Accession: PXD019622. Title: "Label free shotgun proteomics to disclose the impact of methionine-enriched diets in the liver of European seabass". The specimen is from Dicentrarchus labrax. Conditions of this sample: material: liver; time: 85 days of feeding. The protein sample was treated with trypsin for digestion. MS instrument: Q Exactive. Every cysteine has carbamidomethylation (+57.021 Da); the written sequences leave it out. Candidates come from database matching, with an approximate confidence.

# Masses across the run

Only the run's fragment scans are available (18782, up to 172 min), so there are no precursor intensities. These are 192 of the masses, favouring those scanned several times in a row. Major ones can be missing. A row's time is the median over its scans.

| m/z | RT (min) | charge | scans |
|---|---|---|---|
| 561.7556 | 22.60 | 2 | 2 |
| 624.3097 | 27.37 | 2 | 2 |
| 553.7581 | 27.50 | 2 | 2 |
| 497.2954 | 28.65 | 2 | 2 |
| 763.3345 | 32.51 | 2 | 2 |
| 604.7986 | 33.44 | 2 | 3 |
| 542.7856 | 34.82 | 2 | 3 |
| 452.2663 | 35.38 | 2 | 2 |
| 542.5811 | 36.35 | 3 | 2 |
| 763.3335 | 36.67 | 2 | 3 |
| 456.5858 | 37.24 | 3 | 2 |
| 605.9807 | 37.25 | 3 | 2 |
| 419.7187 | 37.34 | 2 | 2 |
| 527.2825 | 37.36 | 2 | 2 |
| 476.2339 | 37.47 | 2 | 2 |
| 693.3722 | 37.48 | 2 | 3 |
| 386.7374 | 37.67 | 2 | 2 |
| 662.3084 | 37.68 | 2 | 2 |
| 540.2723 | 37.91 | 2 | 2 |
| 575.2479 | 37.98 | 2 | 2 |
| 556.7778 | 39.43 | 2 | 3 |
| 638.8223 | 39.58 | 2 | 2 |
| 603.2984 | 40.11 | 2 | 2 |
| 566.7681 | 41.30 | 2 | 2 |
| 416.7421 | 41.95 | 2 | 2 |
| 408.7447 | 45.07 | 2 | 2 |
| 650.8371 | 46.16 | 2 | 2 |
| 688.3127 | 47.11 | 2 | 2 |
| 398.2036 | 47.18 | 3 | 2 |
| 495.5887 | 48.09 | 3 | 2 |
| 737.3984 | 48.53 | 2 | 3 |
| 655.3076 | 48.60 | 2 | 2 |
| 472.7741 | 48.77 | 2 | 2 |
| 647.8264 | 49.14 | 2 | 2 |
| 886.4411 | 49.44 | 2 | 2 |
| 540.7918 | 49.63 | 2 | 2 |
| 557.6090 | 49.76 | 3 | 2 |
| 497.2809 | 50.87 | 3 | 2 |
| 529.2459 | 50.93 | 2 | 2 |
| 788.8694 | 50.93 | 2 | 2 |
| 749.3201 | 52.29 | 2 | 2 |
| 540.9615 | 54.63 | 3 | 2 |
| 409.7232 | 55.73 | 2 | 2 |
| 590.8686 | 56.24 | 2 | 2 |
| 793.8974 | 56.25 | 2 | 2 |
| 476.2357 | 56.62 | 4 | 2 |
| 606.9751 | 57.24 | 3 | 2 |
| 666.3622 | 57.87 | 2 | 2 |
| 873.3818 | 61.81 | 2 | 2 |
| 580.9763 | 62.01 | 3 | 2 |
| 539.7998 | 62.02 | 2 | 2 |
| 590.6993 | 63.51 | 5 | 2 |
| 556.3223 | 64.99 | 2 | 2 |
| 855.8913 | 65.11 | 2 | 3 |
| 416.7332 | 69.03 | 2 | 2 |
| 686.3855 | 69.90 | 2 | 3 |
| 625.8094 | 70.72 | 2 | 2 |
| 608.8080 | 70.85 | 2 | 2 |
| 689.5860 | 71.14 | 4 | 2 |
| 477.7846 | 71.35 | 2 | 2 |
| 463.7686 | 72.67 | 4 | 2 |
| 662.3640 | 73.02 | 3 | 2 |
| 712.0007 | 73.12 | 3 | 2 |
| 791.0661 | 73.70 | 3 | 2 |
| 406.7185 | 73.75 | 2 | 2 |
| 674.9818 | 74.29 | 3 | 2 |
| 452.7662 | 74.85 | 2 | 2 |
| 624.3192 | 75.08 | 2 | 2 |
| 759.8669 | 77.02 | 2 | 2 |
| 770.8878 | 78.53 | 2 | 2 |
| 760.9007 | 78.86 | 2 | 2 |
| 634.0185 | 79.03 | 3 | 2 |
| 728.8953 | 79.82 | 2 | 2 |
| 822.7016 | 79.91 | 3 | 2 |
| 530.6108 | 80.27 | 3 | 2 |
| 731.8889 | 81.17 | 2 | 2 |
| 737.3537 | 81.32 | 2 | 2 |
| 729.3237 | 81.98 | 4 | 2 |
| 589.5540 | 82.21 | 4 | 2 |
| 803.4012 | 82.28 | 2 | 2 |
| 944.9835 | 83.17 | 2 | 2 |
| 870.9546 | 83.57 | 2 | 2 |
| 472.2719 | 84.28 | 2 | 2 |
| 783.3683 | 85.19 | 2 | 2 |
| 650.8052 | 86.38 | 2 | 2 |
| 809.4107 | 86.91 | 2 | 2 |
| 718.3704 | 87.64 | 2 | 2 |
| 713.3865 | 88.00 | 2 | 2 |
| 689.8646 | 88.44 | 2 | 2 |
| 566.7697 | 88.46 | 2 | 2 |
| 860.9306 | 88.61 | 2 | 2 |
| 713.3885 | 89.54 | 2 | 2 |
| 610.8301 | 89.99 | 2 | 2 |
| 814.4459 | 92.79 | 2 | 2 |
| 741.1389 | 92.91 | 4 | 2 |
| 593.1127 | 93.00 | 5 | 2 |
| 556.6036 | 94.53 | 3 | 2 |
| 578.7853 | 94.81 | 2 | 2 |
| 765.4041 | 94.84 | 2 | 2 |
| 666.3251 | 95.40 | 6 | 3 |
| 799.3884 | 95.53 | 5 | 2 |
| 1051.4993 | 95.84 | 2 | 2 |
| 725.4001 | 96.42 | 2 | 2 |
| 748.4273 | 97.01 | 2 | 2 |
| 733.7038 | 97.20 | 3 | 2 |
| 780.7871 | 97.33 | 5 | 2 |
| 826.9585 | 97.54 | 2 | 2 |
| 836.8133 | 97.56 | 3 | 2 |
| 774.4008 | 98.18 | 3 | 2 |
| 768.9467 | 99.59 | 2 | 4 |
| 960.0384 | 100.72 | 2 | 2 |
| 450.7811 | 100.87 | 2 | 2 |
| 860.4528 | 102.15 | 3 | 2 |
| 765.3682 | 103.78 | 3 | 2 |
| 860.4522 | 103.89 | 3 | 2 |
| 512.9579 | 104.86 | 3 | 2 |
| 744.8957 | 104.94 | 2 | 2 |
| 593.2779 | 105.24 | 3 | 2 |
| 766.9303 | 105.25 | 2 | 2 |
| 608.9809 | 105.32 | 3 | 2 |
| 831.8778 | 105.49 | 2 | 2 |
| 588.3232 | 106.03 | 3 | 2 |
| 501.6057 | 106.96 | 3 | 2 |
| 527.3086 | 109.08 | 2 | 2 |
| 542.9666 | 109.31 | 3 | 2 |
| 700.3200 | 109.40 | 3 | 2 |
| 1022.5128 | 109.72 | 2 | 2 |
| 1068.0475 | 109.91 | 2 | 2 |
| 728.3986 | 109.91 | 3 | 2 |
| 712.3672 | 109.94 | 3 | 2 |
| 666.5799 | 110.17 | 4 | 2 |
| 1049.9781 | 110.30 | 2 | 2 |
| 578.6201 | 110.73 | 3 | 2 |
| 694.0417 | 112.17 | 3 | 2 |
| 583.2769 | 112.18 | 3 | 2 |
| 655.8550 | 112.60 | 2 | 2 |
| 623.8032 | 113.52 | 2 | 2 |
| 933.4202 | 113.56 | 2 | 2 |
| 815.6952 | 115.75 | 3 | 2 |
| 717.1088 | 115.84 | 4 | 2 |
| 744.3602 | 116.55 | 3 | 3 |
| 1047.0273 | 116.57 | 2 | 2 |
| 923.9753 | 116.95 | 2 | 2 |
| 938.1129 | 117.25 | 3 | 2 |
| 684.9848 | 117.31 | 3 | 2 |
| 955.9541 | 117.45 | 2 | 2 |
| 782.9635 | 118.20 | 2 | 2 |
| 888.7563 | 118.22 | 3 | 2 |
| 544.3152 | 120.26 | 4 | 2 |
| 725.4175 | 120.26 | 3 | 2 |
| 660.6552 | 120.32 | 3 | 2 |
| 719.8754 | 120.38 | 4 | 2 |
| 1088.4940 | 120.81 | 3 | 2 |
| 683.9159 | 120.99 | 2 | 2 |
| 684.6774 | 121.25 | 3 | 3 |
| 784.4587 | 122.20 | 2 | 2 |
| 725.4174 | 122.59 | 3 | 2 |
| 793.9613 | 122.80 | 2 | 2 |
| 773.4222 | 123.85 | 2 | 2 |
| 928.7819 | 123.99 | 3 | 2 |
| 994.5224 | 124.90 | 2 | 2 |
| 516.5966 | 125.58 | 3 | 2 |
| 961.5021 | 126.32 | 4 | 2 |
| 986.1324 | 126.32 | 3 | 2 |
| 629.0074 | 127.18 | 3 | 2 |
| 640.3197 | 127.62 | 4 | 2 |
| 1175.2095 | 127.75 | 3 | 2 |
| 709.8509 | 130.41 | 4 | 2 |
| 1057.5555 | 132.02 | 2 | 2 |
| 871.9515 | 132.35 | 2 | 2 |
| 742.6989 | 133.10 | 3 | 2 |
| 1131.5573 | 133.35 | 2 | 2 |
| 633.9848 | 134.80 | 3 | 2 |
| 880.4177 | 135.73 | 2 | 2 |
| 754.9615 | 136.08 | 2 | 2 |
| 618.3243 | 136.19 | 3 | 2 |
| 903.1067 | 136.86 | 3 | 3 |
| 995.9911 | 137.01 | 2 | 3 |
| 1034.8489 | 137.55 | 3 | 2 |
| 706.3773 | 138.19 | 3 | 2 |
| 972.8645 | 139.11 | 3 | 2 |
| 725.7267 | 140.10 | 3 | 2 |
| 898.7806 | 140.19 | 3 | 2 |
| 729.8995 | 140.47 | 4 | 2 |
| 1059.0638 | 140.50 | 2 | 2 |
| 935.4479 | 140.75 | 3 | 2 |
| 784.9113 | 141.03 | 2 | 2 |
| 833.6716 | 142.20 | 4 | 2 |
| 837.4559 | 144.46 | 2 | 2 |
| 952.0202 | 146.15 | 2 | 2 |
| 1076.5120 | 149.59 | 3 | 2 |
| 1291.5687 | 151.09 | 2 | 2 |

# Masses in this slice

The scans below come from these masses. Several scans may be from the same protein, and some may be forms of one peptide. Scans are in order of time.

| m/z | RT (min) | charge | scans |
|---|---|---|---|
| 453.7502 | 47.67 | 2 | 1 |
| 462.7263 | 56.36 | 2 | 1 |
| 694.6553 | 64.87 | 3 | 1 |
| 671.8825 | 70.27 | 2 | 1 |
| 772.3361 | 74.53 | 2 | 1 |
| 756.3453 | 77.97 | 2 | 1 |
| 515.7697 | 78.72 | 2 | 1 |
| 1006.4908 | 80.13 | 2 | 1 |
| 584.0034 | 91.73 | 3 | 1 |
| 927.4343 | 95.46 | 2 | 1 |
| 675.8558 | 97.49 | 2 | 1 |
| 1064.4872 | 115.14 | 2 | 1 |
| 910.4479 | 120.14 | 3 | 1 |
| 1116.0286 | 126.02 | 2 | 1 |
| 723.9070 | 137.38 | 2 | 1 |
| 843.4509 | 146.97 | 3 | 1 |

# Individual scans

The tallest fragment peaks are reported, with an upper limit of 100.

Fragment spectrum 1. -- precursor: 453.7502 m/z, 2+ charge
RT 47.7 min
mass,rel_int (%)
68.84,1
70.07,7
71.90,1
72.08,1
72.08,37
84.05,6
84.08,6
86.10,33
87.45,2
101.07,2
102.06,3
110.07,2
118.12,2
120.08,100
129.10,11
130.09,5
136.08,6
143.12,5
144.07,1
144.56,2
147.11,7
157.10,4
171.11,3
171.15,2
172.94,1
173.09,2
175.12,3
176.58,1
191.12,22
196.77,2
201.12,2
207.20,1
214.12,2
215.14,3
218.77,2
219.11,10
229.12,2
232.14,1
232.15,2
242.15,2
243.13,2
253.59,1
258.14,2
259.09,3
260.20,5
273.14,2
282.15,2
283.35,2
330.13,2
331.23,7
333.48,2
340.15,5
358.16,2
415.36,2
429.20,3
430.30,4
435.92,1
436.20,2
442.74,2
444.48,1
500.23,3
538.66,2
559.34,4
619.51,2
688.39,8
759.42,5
Sequence: FAEEVALK
Reliability: 99%
Competing matches: nothing close
Marked peaks: 147.11 [y1] | 260.20 [y2] | 331.23 [y3] | 430.30 [y4] | 559.34 [y5] | 688.39 [y6] | 759.42 [y7] | 219.11 [b2] | 129.10 [y1-H2O] | 130.09 [y1-NH3] | 191.12 [a2] | 143.12 [internal VA-CO] | 171.11 [internal VA] | 201.12 [internal EV-CO] | 229.12 [internal EV] | 259.09 [internal EE] | 330.13 [internal AEE] | 340.15 [internal EEV-H2O] | 358.16 [internal EEV] | 429.20 [internal AEEV] | 72.08 [imm(V)] | 84.05 [imm(E-H2O)] | 84.08 [imm(K-NH3)] | 86.10 [imm(L/I)] | 102.06 [imm(E)] | 120.08 [imm(F)]

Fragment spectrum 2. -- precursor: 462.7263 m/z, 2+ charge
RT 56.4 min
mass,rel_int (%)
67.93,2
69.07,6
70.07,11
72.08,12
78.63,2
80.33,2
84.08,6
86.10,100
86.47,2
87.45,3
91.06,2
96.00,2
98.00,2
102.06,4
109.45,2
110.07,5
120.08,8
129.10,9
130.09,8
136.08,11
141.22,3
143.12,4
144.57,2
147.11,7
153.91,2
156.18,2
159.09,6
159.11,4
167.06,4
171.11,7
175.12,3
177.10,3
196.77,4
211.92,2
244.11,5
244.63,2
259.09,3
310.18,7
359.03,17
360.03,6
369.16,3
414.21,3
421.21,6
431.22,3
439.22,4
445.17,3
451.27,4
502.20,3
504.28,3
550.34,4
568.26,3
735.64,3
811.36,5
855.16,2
Sequence: IGWEEYK
Reliability: 99%
Competing matches: nothing close
Marked peaks: 147.11 [y1] | 310.18 [y2] | 439.22 [y3] | 568.26 [y4] | 811.36 [y6] | 171.11 [b2] | 129.10 [y1-H2O] | 130.09 [y1-NH3] | 421.21 [y3-H2O] | 369.16 [y5-NH3(2+)] | 143.12 [a2] | 244.11 [internal GW] | 259.09 [internal EE] | 445.17 [internal WEE] | 502.20 [internal GWEE] | 84.08 [imm(K-NH3)] | 86.10 [imm(L/I)] | 102.06 [imm(E)] | 136.08 [imm(Y)] | 159.09 [imm(W)]

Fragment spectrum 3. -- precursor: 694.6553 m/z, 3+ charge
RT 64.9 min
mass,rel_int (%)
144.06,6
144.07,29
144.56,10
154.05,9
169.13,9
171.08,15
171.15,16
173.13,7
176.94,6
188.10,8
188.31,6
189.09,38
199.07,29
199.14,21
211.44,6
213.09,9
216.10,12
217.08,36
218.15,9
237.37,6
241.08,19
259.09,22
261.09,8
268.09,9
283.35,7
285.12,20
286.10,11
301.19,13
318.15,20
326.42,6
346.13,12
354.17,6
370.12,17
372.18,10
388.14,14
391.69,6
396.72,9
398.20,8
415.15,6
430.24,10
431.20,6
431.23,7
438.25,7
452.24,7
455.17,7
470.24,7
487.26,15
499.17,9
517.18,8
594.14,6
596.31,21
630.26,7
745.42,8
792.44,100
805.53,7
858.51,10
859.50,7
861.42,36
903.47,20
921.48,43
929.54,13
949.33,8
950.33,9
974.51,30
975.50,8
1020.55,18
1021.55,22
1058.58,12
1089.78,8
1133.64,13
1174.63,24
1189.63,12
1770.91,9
Sequence: DTSEEEEELVEPVSAHGPK
Reliability: 90%
Competing matches: nothing close
Marked peaks: 301.19 [y3] | 438.25 [y4] | 596.31 [y6] | 792.44 [y8] | 396.72 [y8(2+)] | 921.48 [y9] | 1020.55 [y10] | 1133.64 [y11] | 217.08 [b2] | 949.33 [b8] | 903.47 [y9-H2O] | 452.24 [y9-H2O(2+)] | 199.07 [b2-H2O] | 286.10 [b3-H2O] | 415.15 [b4-H2O] | 189.09 [a2] | 346.13 [internal SEE] | 354.17 [internal EEL-H2O] | 370.12 [internal EEE-H2O] | 372.18 [internal EEL] | 388.14 [internal EEE] | 517.18 [internal EEEE] | 950.33 [b8 isotope] | 1021.55 [y10 isotope]
Probable co-eluting peptide: NTSIICTIGPASR, charge 2, m/z 695.36; its peaks: 216.10 [b2] | 430.24 [y4] | 487.26 [y5] | 861.42 [y8] | 974.51 [y9] | 1174.63 [y11]

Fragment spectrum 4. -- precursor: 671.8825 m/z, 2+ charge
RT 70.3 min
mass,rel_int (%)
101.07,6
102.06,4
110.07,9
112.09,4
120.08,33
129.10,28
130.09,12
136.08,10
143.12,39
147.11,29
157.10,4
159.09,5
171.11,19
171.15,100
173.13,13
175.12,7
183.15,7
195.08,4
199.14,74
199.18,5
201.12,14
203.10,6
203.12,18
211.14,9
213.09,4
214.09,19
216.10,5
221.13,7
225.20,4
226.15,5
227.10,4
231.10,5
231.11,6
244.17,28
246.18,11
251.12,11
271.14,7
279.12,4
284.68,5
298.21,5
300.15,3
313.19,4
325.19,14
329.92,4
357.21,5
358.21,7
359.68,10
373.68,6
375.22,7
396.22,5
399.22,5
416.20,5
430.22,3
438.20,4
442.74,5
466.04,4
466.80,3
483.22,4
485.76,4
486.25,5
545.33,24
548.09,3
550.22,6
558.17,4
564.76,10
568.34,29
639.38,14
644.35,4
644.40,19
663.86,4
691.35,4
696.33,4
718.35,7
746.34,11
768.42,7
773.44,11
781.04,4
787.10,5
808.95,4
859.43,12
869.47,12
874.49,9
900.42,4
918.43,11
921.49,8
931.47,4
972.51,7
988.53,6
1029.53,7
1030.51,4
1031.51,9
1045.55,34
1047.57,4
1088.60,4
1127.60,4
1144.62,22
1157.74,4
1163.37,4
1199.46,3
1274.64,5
Sequence: VVVGNTEVGIEVK
Reliability: 99%
Competing matches: nothing close
Marked peaks: 147.11 [y1] | 246.18 [y2] | 375.22 [y3] | 545.33 [y5] | 644.40 [y6] | 773.44 [y7] | 874.49 [y8] | 988.53 [y9] | 1045.55 [y10] | 1144.62 [y11] | 199.14 [b2] | 298.21 [b3] | 129.10 [y1-H2O] | 130.09 [y1-NH3] | 357.21 [y3-H2O] | 485.76 [y9-H2O(2+)] | 486.25 [y9-NH3(2+)] | 171.15 [a2] | 271.14 [internal VGN] | 300.15 [internal GIE] | 399.22 [internal EVGI] | 102.06 [imm(E)]

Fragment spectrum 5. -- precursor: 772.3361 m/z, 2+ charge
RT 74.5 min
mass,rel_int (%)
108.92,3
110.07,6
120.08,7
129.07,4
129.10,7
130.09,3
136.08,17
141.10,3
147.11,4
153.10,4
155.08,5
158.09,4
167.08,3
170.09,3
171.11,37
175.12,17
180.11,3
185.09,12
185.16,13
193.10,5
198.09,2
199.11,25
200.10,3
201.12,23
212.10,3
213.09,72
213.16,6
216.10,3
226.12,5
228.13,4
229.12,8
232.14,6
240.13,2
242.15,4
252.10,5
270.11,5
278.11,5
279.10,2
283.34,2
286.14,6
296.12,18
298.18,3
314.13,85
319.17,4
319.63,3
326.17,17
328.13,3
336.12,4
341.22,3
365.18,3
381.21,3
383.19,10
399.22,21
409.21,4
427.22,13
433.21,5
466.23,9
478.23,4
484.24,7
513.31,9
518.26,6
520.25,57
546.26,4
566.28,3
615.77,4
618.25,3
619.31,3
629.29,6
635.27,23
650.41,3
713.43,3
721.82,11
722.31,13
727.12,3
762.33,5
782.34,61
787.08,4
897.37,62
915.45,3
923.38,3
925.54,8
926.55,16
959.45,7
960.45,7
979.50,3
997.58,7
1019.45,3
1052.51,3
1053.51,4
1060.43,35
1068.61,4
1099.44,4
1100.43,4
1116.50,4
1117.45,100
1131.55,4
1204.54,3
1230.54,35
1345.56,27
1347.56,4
Sequence: TPDLGYDFDSNSGR
Reliability: 99%
Competing matches: nothing close
Marked peaks: 175.12 [y1] | 232.14 [y2] | 319.17 [y3] | 433.21 [y4] | 520.25 [y5] | 635.27 [y6] | 782.34 [y7] | 897.37 [y8] | 1060.43 [y9] | 1117.45 [y10] | 1230.54 [y11] | 615.77 [y11(2+)] | 1345.56 [y12] | 721.82 [y13(2+)] | 199.11 [b2] | 314.13 [b3] | 427.22 [b4] | 484.24 [b5] | 762.33 [b7] | 158.09 [y1-NH3] | 618.25 [y6-NH3] | 1099.44 [y10-H2O] | 1100.43 [y10-NH3] | 296.12 [b3-H2O] | 409.21 [b4-H2O] | 466.23 [b5-H2O] | 629.29 [b6-H2O] | 171.11 [a2] | 286.14 [a3] | 399.22 [a4] | 185.09 [internal PD-CO] | 201.12 [internal DL-CO] | 213.09 [internal PD] | 229.12 [internal DL] | 279.10 [internal YD] | 326.17 [internal PDL] | 336.12 [internal GYD] | 383.19 [internal PDLG] | 546.26 [internal PDLGY] | 120.08 [imm(F)] | 136.08 [imm(Y)] | 722.31 [y13(2+) isotope]

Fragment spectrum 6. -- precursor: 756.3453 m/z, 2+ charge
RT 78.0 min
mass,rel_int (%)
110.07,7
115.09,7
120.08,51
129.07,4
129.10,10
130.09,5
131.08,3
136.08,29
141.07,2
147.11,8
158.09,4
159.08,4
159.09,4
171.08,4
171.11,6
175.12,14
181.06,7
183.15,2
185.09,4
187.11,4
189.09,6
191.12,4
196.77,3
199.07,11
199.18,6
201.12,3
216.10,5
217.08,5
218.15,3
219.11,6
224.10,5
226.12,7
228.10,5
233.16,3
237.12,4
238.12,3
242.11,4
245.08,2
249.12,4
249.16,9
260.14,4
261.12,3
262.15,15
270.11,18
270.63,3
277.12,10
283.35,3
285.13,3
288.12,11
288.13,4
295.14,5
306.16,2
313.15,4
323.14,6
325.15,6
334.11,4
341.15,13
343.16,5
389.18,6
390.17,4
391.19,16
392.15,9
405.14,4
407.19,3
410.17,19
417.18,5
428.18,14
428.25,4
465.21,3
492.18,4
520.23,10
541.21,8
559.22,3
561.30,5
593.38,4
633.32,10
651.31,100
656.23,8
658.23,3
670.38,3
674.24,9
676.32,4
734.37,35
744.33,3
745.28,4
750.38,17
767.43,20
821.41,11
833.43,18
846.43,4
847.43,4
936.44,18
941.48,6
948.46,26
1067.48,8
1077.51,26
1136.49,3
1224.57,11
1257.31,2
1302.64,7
Sequence: ESAFEDVTLESER
Reliability: 99%
Competing matches: nothing close
Marked peaks: 175.12 [y1] | 391.19 [y3] | 520.23 [y4] | 633.32 [y5] | 734.37 [y6] | 833.43 [y7] | 948.46 [y8] | 1077.51 [y9] | 1224.57 [y10] | 217.08 [b2] | 288.12 [b3] | 158.09 [y1-NH3] | 199.07 [b2-H2O] | 270.11 [b3-H2O] | 417.18 [b4-H2O] | 189.09 [a2] | 392.15 [internal FED] | 120.08 [imm(F)]

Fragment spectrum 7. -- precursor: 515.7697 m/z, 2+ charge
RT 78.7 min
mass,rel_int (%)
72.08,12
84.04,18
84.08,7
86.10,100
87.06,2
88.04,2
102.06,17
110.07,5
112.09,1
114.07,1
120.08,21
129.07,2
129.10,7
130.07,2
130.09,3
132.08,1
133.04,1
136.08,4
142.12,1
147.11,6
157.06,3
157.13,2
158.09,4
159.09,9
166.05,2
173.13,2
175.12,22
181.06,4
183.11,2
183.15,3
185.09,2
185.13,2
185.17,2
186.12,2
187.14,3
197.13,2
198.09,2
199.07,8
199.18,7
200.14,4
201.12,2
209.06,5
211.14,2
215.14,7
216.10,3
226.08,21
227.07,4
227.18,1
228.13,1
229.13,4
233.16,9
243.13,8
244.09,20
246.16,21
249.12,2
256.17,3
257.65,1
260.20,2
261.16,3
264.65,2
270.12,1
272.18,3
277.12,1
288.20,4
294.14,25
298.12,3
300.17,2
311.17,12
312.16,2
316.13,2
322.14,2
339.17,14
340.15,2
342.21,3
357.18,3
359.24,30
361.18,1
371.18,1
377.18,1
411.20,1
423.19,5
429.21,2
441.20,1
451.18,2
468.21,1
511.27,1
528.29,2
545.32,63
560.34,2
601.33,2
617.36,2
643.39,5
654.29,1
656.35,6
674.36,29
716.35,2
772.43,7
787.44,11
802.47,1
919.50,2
Sequence: ENLEWLAR
Reliability: 99%
Competing matches: nothing close
Marked peaks: 175.12 [y1] | 246.16 [y2] | 359.24 [y3] | 545.32 [y4] | 674.36 [y5] | 787.44 [y6] | 244.09 [b2] | 357.18 [b3] | 158.09 [y1-NH3] | 229.13 [y2-NH3] | 342.21 [y3-NH3] | 528.29 [y4-NH3] | 264.65 [y4-NH3(2+)] | 656.35 [y5-H2O] | 226.08 [b2-H2O] | 227.07 [b2-NH3] | 339.17 [b3-H2O] | 340.15 [b3-NH3] | 468.21 [b4-H2O] | 654.29 [b5-H2O] | 102.06 [a1] | 216.10 [a2] | 157.13 [internal LA-CO] | 185.13 [internal LA] | 200.14 [internal NL-CO] | 215.14 [internal LE-CO] | 228.13 [internal NL] | 243.13 [internal LE] | 272.18 [internal WL-CO] | 298.12 [internal EW-H2O] | 300.17 [internal WL] | 316.13 [internal EW] | 411.20 [internal LEW-H2O] | 429.21 [internal LEW] | 84.04 [imm(E-H2O)] | 86.10 [imm(L/I)] | 87.06 [imm(N)] | 112.09 [imm(R-NH3)] | 159.09 [imm(W)]

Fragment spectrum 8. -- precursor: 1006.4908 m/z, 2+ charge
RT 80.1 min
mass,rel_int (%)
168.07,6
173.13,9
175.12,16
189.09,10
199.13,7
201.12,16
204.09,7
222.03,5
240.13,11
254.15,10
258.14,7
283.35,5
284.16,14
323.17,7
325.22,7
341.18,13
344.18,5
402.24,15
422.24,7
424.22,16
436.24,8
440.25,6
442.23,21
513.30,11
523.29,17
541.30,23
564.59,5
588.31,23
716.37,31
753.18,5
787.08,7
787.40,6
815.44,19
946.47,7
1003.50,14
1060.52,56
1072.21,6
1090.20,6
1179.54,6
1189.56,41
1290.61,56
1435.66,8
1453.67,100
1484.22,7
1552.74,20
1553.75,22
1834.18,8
Sequence: TSLGTVYTEGGMVQGENIR
Reliability: 99%
Competing matches: nothing close
Marked peaks: 175.12 [y1] | 402.24 [y3] | 588.31 [y5] | 716.37 [y6] | 815.44 [y7] | 946.47 [y8] | 1003.50 [y9] | 1060.52 [y10] | 1189.56 [y11] | 1290.61 [y12] | 1453.67 [y13] | 1552.74 [y14] | 189.09 [b2] | 1435.66 [y13-H2O] | 284.16 [b3-H2O] | 341.18 [b4-H2O] | 442.23 [b5-H2O] | 541.30 [b6-H2O] | 1179.54 [b12-H2O] | 173.13 [internal SL-CO] | 201.12 [internal SL] | 240.13 [internal SLG-H2O] | 258.14 [internal SLG] | 1553.75 [y14 isotope]

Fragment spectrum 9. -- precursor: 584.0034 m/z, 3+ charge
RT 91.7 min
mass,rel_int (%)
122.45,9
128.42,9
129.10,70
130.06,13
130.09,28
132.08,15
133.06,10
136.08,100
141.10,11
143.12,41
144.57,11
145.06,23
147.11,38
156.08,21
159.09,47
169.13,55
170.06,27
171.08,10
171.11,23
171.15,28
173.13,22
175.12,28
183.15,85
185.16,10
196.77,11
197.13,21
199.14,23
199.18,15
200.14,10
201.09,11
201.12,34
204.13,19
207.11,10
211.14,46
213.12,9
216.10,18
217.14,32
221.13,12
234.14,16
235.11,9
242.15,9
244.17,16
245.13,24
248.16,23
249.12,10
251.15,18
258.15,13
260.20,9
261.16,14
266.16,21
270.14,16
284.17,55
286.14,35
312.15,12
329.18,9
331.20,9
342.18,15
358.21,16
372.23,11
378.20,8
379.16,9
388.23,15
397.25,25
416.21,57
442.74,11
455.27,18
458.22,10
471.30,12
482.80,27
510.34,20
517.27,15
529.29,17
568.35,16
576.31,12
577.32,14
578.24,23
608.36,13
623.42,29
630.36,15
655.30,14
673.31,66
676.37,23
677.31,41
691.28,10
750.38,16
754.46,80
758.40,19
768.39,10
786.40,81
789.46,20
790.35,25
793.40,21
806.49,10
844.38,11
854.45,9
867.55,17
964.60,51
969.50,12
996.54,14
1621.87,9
Sequence: KEAEASGLPIMLIIHK
Reliability: 99%
Competing matches: nothing close
Marked peaks: 147.11 [y1] | 284.17 [y2] | 397.25 [y3] | 510.34 [y4] | 623.42 [y5] | 754.46 [y6] | 867.55 [y7] | 964.60 [y8] | 482.80 [y8(2+)] | 258.15 [b2] | 329.18 [b3] | 458.22 [b4] | 673.31 [b7] | 786.40 [b8] | 996.54 [b10] | 129.10 [y1-H2O] | 130.09 [y1-NH3] | 266.16 [y2-H2O] | 312.15 [b3-NH3] | 655.30 [b7-H2O] | 768.39 [b8-H2O] | 758.40 [a8] | 216.10 [internal ASG] | 342.18 [internal PIM] | 358.21 [internal IML] | 455.27 [internal LPIM] | 471.30 [internal IMLI] | 568.35 [internal PIMLI]

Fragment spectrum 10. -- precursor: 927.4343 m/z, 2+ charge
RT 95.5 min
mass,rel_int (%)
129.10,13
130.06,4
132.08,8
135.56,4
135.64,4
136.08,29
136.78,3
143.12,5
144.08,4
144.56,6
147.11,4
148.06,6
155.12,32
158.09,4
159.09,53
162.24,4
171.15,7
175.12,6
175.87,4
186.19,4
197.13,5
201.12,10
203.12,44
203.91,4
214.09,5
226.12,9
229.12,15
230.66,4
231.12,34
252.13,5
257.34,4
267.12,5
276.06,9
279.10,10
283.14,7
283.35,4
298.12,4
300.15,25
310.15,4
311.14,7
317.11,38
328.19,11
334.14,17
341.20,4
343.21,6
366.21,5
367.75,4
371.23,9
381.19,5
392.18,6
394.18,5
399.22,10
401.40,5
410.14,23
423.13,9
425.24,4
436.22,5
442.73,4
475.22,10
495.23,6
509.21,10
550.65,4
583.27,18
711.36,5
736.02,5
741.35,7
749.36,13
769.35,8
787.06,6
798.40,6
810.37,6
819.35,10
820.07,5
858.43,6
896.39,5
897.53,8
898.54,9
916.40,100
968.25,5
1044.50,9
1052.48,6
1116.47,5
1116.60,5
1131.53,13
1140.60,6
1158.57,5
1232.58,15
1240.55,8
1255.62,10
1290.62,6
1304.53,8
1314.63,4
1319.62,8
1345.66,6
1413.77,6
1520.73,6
Sequence: VMYDLTSKPPGTTEWE
Reliability: 99%
Competing matches: nothing close
Marked peaks: 148.06 [y1] | 334.14 [y2] | 819.35 [y7] | 916.40 [y8] | 1044.50 [y9] | 1131.53 [y10] | 1232.58 [y11] | 1345.66 [y12] | 231.12 [b2] | 394.18 [b3] | 509.21 [b4] | 810.37 [b7] | 1520.73 [b14] | 203.12 [a2] | 252.13 [internal PPG] | 392.18 [internal YDL] | 410.14 [internal MYD] | 583.27 [internal PPGTTE] | 136.08 [imm(Y)] | 159.09 [imm(W)]

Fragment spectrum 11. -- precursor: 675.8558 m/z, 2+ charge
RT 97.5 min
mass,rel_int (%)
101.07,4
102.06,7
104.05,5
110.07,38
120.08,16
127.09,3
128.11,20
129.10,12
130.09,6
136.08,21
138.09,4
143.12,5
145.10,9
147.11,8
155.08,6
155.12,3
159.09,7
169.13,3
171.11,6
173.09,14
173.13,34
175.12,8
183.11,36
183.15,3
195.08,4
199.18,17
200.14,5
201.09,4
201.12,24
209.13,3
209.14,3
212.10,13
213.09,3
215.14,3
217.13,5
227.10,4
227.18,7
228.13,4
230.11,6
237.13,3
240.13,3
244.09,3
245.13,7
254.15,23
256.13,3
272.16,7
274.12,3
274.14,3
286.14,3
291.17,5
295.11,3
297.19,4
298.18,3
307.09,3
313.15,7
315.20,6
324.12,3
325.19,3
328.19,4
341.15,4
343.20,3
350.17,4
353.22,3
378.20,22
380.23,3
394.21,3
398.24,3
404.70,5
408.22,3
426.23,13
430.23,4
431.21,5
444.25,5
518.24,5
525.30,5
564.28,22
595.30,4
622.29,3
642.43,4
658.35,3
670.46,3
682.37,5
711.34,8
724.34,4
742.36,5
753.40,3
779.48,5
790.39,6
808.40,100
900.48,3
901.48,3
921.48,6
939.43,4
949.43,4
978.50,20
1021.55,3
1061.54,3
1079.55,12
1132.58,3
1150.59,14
Sequence: VTATGLPFWSGSK
Reliability: 99%
Competing matches: nothing close
Marked peaks: 147.11 [y1] | 291.17 [y3] | 378.20 [y4] | 564.28 [y5] | 711.34 [y6] | 808.40 [y7] | 404.70 [y7(2+)] | 921.48 [y8] | 978.50 [y9] | 1079.55 [y10] | 1150.59 [y11] | 201.12 [b2] | 272.16 [b3] | 430.23 [b5] | 129.10 [y1-H2O] | 130.09 [y1-NH3] | 274.14 [y3-NH3] | 790.39 [y7-H2O] | 1061.54 [y10-H2O] | 1132.58 [y11-H2O] | 183.11 [b2-H2O] | 254.15 [b3-H2O] | 525.30 [b6-H2O] | 173.13 [a2] | 143.12 [internal GL-CO] | 145.10 [internal TA-CO] | 155.08 [internal TA-H2O] | 171.11 [internal GL] | 173.09 [internal TA] | 212.10 [internal ATG-H2O] | 217.13 [internal PF-CO] | 230.11 [internal ATG] | 245.13 [internal PF] | 274.12 [internal WS] | 343.20 [internal ATGL] | 431.21 [internal PFW] | 518.24 [internal PFWS] | 120.08 [imm(F)] | 159.09 [imm(W)]

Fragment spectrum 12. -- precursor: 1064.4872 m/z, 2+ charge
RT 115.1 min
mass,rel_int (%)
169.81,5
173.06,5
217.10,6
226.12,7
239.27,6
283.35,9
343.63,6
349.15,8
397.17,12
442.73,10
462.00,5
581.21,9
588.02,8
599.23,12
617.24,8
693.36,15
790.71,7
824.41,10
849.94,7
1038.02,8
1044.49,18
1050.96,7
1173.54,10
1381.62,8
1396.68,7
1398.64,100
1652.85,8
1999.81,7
Sequence: ELGDDSLPQEGYMGFSVGAR
Reliability: 90%
Competing matches: nothing close
Marked peaks: 693.36 [y7] | 824.41 [y8] | 1044.49 [y10] | 1173.54 [y11] | 1398.64 [y13] | 617.24 [b6] | 1381.62 [y13-NH3] | 397.17 [b4-H2O] | 599.23 [b6-H2O] | 173.06 [internal GD] | 226.12 [internal PQ]

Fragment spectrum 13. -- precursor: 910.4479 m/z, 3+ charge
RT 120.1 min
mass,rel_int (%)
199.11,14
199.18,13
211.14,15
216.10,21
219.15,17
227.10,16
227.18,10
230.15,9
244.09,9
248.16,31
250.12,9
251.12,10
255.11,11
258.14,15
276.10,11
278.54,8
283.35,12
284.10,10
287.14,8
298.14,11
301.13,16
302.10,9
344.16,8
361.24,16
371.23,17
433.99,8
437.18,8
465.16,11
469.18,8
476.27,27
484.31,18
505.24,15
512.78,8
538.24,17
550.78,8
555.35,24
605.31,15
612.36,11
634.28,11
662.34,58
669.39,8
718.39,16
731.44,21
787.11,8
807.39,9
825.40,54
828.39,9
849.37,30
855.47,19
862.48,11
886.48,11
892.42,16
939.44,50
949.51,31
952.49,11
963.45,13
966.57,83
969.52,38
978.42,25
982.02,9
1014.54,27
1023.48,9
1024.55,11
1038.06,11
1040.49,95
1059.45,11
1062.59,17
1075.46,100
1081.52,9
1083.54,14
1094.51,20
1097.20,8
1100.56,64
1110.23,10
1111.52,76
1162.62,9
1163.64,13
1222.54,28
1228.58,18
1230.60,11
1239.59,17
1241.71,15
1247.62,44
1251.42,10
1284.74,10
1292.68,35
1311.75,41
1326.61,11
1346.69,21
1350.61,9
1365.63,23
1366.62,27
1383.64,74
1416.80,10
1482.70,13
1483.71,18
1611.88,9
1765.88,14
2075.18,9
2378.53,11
Sequence: KEILANWNMFVGSQATNYGEDLTK
Reliability: 99%
Competing matches: nothing close
Marked peaks: 248.16 [y2] | 361.24 [y3] | 476.27 [y4] | 605.31 [y5] | 662.34 [y6] | 825.40 [y7] | 939.44 [y8] | 1040.49 [y9] | 1111.52 [y10] | 1239.59 [y11] | 1326.61 [y12] | 1383.64 [y13] | 1482.70 [y14] | 258.14 [b2] | 371.23 [b3] | 484.31 [b4] | 555.35 [b5] | 669.39 [b6] | 855.47 [b7] | 969.52 [b8] | 1100.56 [b9] | 550.78 [b9(2+)] | 1247.62 [b10] | 1346.69 [b11] | 807.39 [y7-H2O] | 1094.51 [y10-NH3] | 1222.54 [y11-NH3] | 1365.63 [y13-H2O] | 1366.62 [y13-NH3] | 952.49 [b8-NH3] | 1083.54 [b9-NH3] | 1230.60 [b10-NH3] | 230.15 [a2] | 199.18 [internal IL-CO] | 216.10 [internal SQ] | 227.18 [internal IL] | 287.14 [internal SQA] | 301.13 [internal NW] | 302.10 [internal GED] | 344.16 [internal GSQA] | 465.16 [internal YGED] | 1483.71 [y14 isotope]

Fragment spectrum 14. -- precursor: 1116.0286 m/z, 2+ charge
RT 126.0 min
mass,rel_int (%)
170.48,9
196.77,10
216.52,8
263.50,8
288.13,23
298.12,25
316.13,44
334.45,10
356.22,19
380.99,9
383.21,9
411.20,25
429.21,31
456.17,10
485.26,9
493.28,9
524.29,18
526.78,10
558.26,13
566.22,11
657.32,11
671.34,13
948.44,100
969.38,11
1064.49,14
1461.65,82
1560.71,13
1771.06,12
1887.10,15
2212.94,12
Sequence: EWLIEVPETADPNEDQFAK
Reliability: 90%
Competing matches: nothing close
Marked peaks: 493.28 [y4] | 948.44 [y8] | 1461.65 [y13] | 1560.71 [y14] | 316.13 [b2] | 429.21 [b3] | 671.34 [b5] | 298.12 [b2-H2O] | 411.20 [b3-H2O] | 524.29 [b4-H2O] | 288.13 [a2] | 356.22 [internal LIE]

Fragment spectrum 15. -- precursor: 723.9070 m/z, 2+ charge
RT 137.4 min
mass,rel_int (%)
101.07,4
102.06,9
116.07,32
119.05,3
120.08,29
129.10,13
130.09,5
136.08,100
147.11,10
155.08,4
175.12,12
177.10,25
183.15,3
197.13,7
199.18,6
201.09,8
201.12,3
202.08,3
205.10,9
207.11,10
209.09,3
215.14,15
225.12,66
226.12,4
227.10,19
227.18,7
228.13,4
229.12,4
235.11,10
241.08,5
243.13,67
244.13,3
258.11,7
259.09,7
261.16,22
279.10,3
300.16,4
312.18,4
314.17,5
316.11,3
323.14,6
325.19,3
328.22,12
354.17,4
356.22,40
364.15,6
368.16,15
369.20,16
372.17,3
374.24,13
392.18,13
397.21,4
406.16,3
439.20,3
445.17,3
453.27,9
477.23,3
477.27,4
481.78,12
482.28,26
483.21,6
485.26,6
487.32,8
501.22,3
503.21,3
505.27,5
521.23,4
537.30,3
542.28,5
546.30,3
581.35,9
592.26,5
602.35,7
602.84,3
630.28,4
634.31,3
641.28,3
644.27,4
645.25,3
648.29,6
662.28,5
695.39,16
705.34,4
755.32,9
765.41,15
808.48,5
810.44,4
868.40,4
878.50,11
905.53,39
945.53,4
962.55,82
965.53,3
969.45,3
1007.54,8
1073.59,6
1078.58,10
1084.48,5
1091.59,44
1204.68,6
Sequence: (ac)-SLLEGPLNVLGHR
Reliability: 99%
Competing matches: nothing close
Marked peaks: 175.12 [y1] | 312.18 [y2] | 369.20 [y3] | 482.28 [y4] | 581.35 [y5] | 695.39 [y6] | 808.48 [y7] | 905.53 [y8] | 453.27 [y8(2+)] | 962.55 [y9] | 481.78 [y9(2+)] | 1091.59 [y10] | 546.30 [y10(2+)] | 1204.68 [y11] | 602.84 [y11(2+)] | 243.13 [b2] | 356.22 [b3] | 485.26 [b4] | 542.28 [b5] | 965.53 [b9] | 945.53 [y9-NH3] | 1073.59 [y10-H2O] | 537.30 [y10-H2O(2+)] | 225.12 [b2-H2O] | 102.06 [a1] | 215.14 [a2] | 328.22 [a3] | 155.08 [internal GP] | 199.18 [internal LL-CO] | 227.18 [internal LL] | 228.13 [internal LN] | 300.16 [internal LEG] | 325.19 [internal PLN]
Probable co-eluting peptide: QAFDEAIAELDTLNEDSYK, charge 3, m/z 724.67; its peaks: 147.11 [y1] | 397.21 [y3] | 641.28 [y5] | 662.28 [b6] | 755.32 [y6] | 868.40 [y7] | 969.45 [y8] | 1084.48 [y9]

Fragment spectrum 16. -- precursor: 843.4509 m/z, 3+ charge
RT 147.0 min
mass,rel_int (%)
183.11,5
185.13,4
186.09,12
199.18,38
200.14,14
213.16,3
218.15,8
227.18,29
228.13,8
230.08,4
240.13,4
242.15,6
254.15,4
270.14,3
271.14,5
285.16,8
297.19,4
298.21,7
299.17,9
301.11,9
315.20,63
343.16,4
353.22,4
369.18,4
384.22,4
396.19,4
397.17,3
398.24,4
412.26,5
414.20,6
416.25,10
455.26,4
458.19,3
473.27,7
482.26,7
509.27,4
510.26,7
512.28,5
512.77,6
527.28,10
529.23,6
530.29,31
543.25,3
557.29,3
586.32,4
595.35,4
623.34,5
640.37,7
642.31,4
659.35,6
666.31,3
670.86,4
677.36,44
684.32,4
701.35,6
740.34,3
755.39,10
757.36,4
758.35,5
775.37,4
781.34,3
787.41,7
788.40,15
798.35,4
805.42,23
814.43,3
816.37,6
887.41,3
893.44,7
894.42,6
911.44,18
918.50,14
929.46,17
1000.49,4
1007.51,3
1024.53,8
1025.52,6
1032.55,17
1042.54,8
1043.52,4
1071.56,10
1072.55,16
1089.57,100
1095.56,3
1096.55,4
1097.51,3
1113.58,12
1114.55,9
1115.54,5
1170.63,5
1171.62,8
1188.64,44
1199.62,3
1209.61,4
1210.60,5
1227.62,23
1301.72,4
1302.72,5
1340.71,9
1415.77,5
Sequence: LLANDLDSSLANLVGNLQFGGTPAK
Reliability: 99%
Competing matches: nothing close
Marked peaks: 218.15 [y2] | 315.20 [y3] | 416.25 [y4] | 473.27 [y5] | 530.29 [y6] | 677.36 [y7] | 805.42 [y8] | 918.50 [y9] | 1032.55 [y10] | 1089.57 [y11] | 1188.64 [y12] | 1301.72 [y13] | 1415.77 [y14] | 227.18 [b2] | 298.21 [b3] | 412.26 [b4] | 527.28 [b5] | 640.37 [b6] | 755.39 [b7] | 929.46 [b9] | 1042.54 [b10] | 1113.58 [b11] | 1227.62 [b12] | 1340.71 [b13] | 200.14 [y2-H2O] | 297.19 [y3-H2O] | 398.24 [y4-H2O] | 455.26 [y5-H2O] | 228.13 [y5-H2O(2+)] | 512.28 [y6-H2O] | 659.35 [y7-H2O] | 787.41 [y8-H2O] | 788.40 [y8-NH3] | 1071.56 [y11-H2O] | 1072.55 [y11-NH3] | 1170.63 [y12-H2O] | 1171.62 [y12-NH3] | 1199.62 [y24-NH3(2+)] | 509.27 [b5-H2O] | 510.26 [b5-NH3] | 623.34 [b6-NH3] | 911.44 [b9-H2O] | 1024.53 [b10-H2O] | 1095.56 [b11-H2O] | 1096.55 [b11-NH3] | 1209.61 [b12-H2O] | 1210.60 [b12-NH3] | 199.18 [a2] | 185.13 [internal LA] | 186.09 [internal AN] | 213.16 [internal LV] | 230.08 [internal ND] | 242.15 [internal LQ] | 270.14 [internal TPA] | 271.14 [internal VGN] | 285.16 [internal GNL] | 299.17 [internal LAN] | 301.11 [internal AND] | 343.16 [internal NDL] | 384.22 [internal NLVG] | 414.20 [internal LAND] | 458.19 [internal NDLD] | 1302.72 [y13 isotope]

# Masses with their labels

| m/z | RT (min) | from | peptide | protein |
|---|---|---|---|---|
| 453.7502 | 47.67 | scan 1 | FAEEVALK | CEL |
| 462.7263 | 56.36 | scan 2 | IGWEEYK | rcn3 |
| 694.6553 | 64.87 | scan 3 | DTSEEEEELVEPVSAHGPK | psmd1 |
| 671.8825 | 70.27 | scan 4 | VVVGNTEVGIEVK | Xanthine dehydrogenase/oxidase (A0A8C4EW54) |
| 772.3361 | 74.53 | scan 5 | TPDLGYDFDSNSGR | Xanthine dehydrogenase/oxidase (A0A8C4EW54) |
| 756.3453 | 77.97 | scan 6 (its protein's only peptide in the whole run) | ESAFEDVTLESER | prpf40a (rests on one peptide) |
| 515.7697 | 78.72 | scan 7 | ENLEWLAR | psmd1 |
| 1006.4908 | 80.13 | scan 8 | TSLGTVYTEGGMVQGENIR | CEL |
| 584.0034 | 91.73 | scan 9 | KEAEASGLPIMLIIHK | txndc12 |
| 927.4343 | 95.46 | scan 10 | VMYDLTSKPPGTTEWE | gmps |
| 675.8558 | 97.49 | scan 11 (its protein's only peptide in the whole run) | VTATGLPFWSGSK | uba7 (rests on one peptide) |
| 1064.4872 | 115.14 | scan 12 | ELGDDSLPQEGYMGFSVGAR | ANK3 |
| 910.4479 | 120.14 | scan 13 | KEILANWNMFVGSQATNYGEDLTK | rcn3 |
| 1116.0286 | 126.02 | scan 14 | EWLIEVPETADPNEDQFAK | Ribosome biogenesis regulatory protein (A0A8C4DNX3) |
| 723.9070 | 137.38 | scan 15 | (ac)-SLLEGPLNVLGHR | tcp1 |
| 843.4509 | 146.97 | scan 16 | LLANDLDSSLANLVGNLQFGGTPAK | si:ch211-200p22.4 |

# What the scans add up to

- Scans 1 and 8: 2 peptides of Carboxylic ester hydrolase (CEL, A0A172EAK8). These scans cover residues 20-38 and 253-260 of its 555 residues.
- Scans 2 and 13: 2 peptides of EF-hand domain-containing protein (rcn3, A0A8C4DRV7). These scans cover residues 126-132 and 292-315 of its 320 residues.
- Scans 3 and 7: 2 peptides of 26S proteasome non-ATPase regulatory subunit 1 (psmd1, A0A8P4KFW8). These scans cover residues 389-396 and 940-958 of its 977 residues.
- Scans 4 and 5: 2 peptides of Xanthine dehydrogenase/oxidase (A0A8C4EW54). These scans cover residues 241-253 and 1119-1132 of its 1313 residues.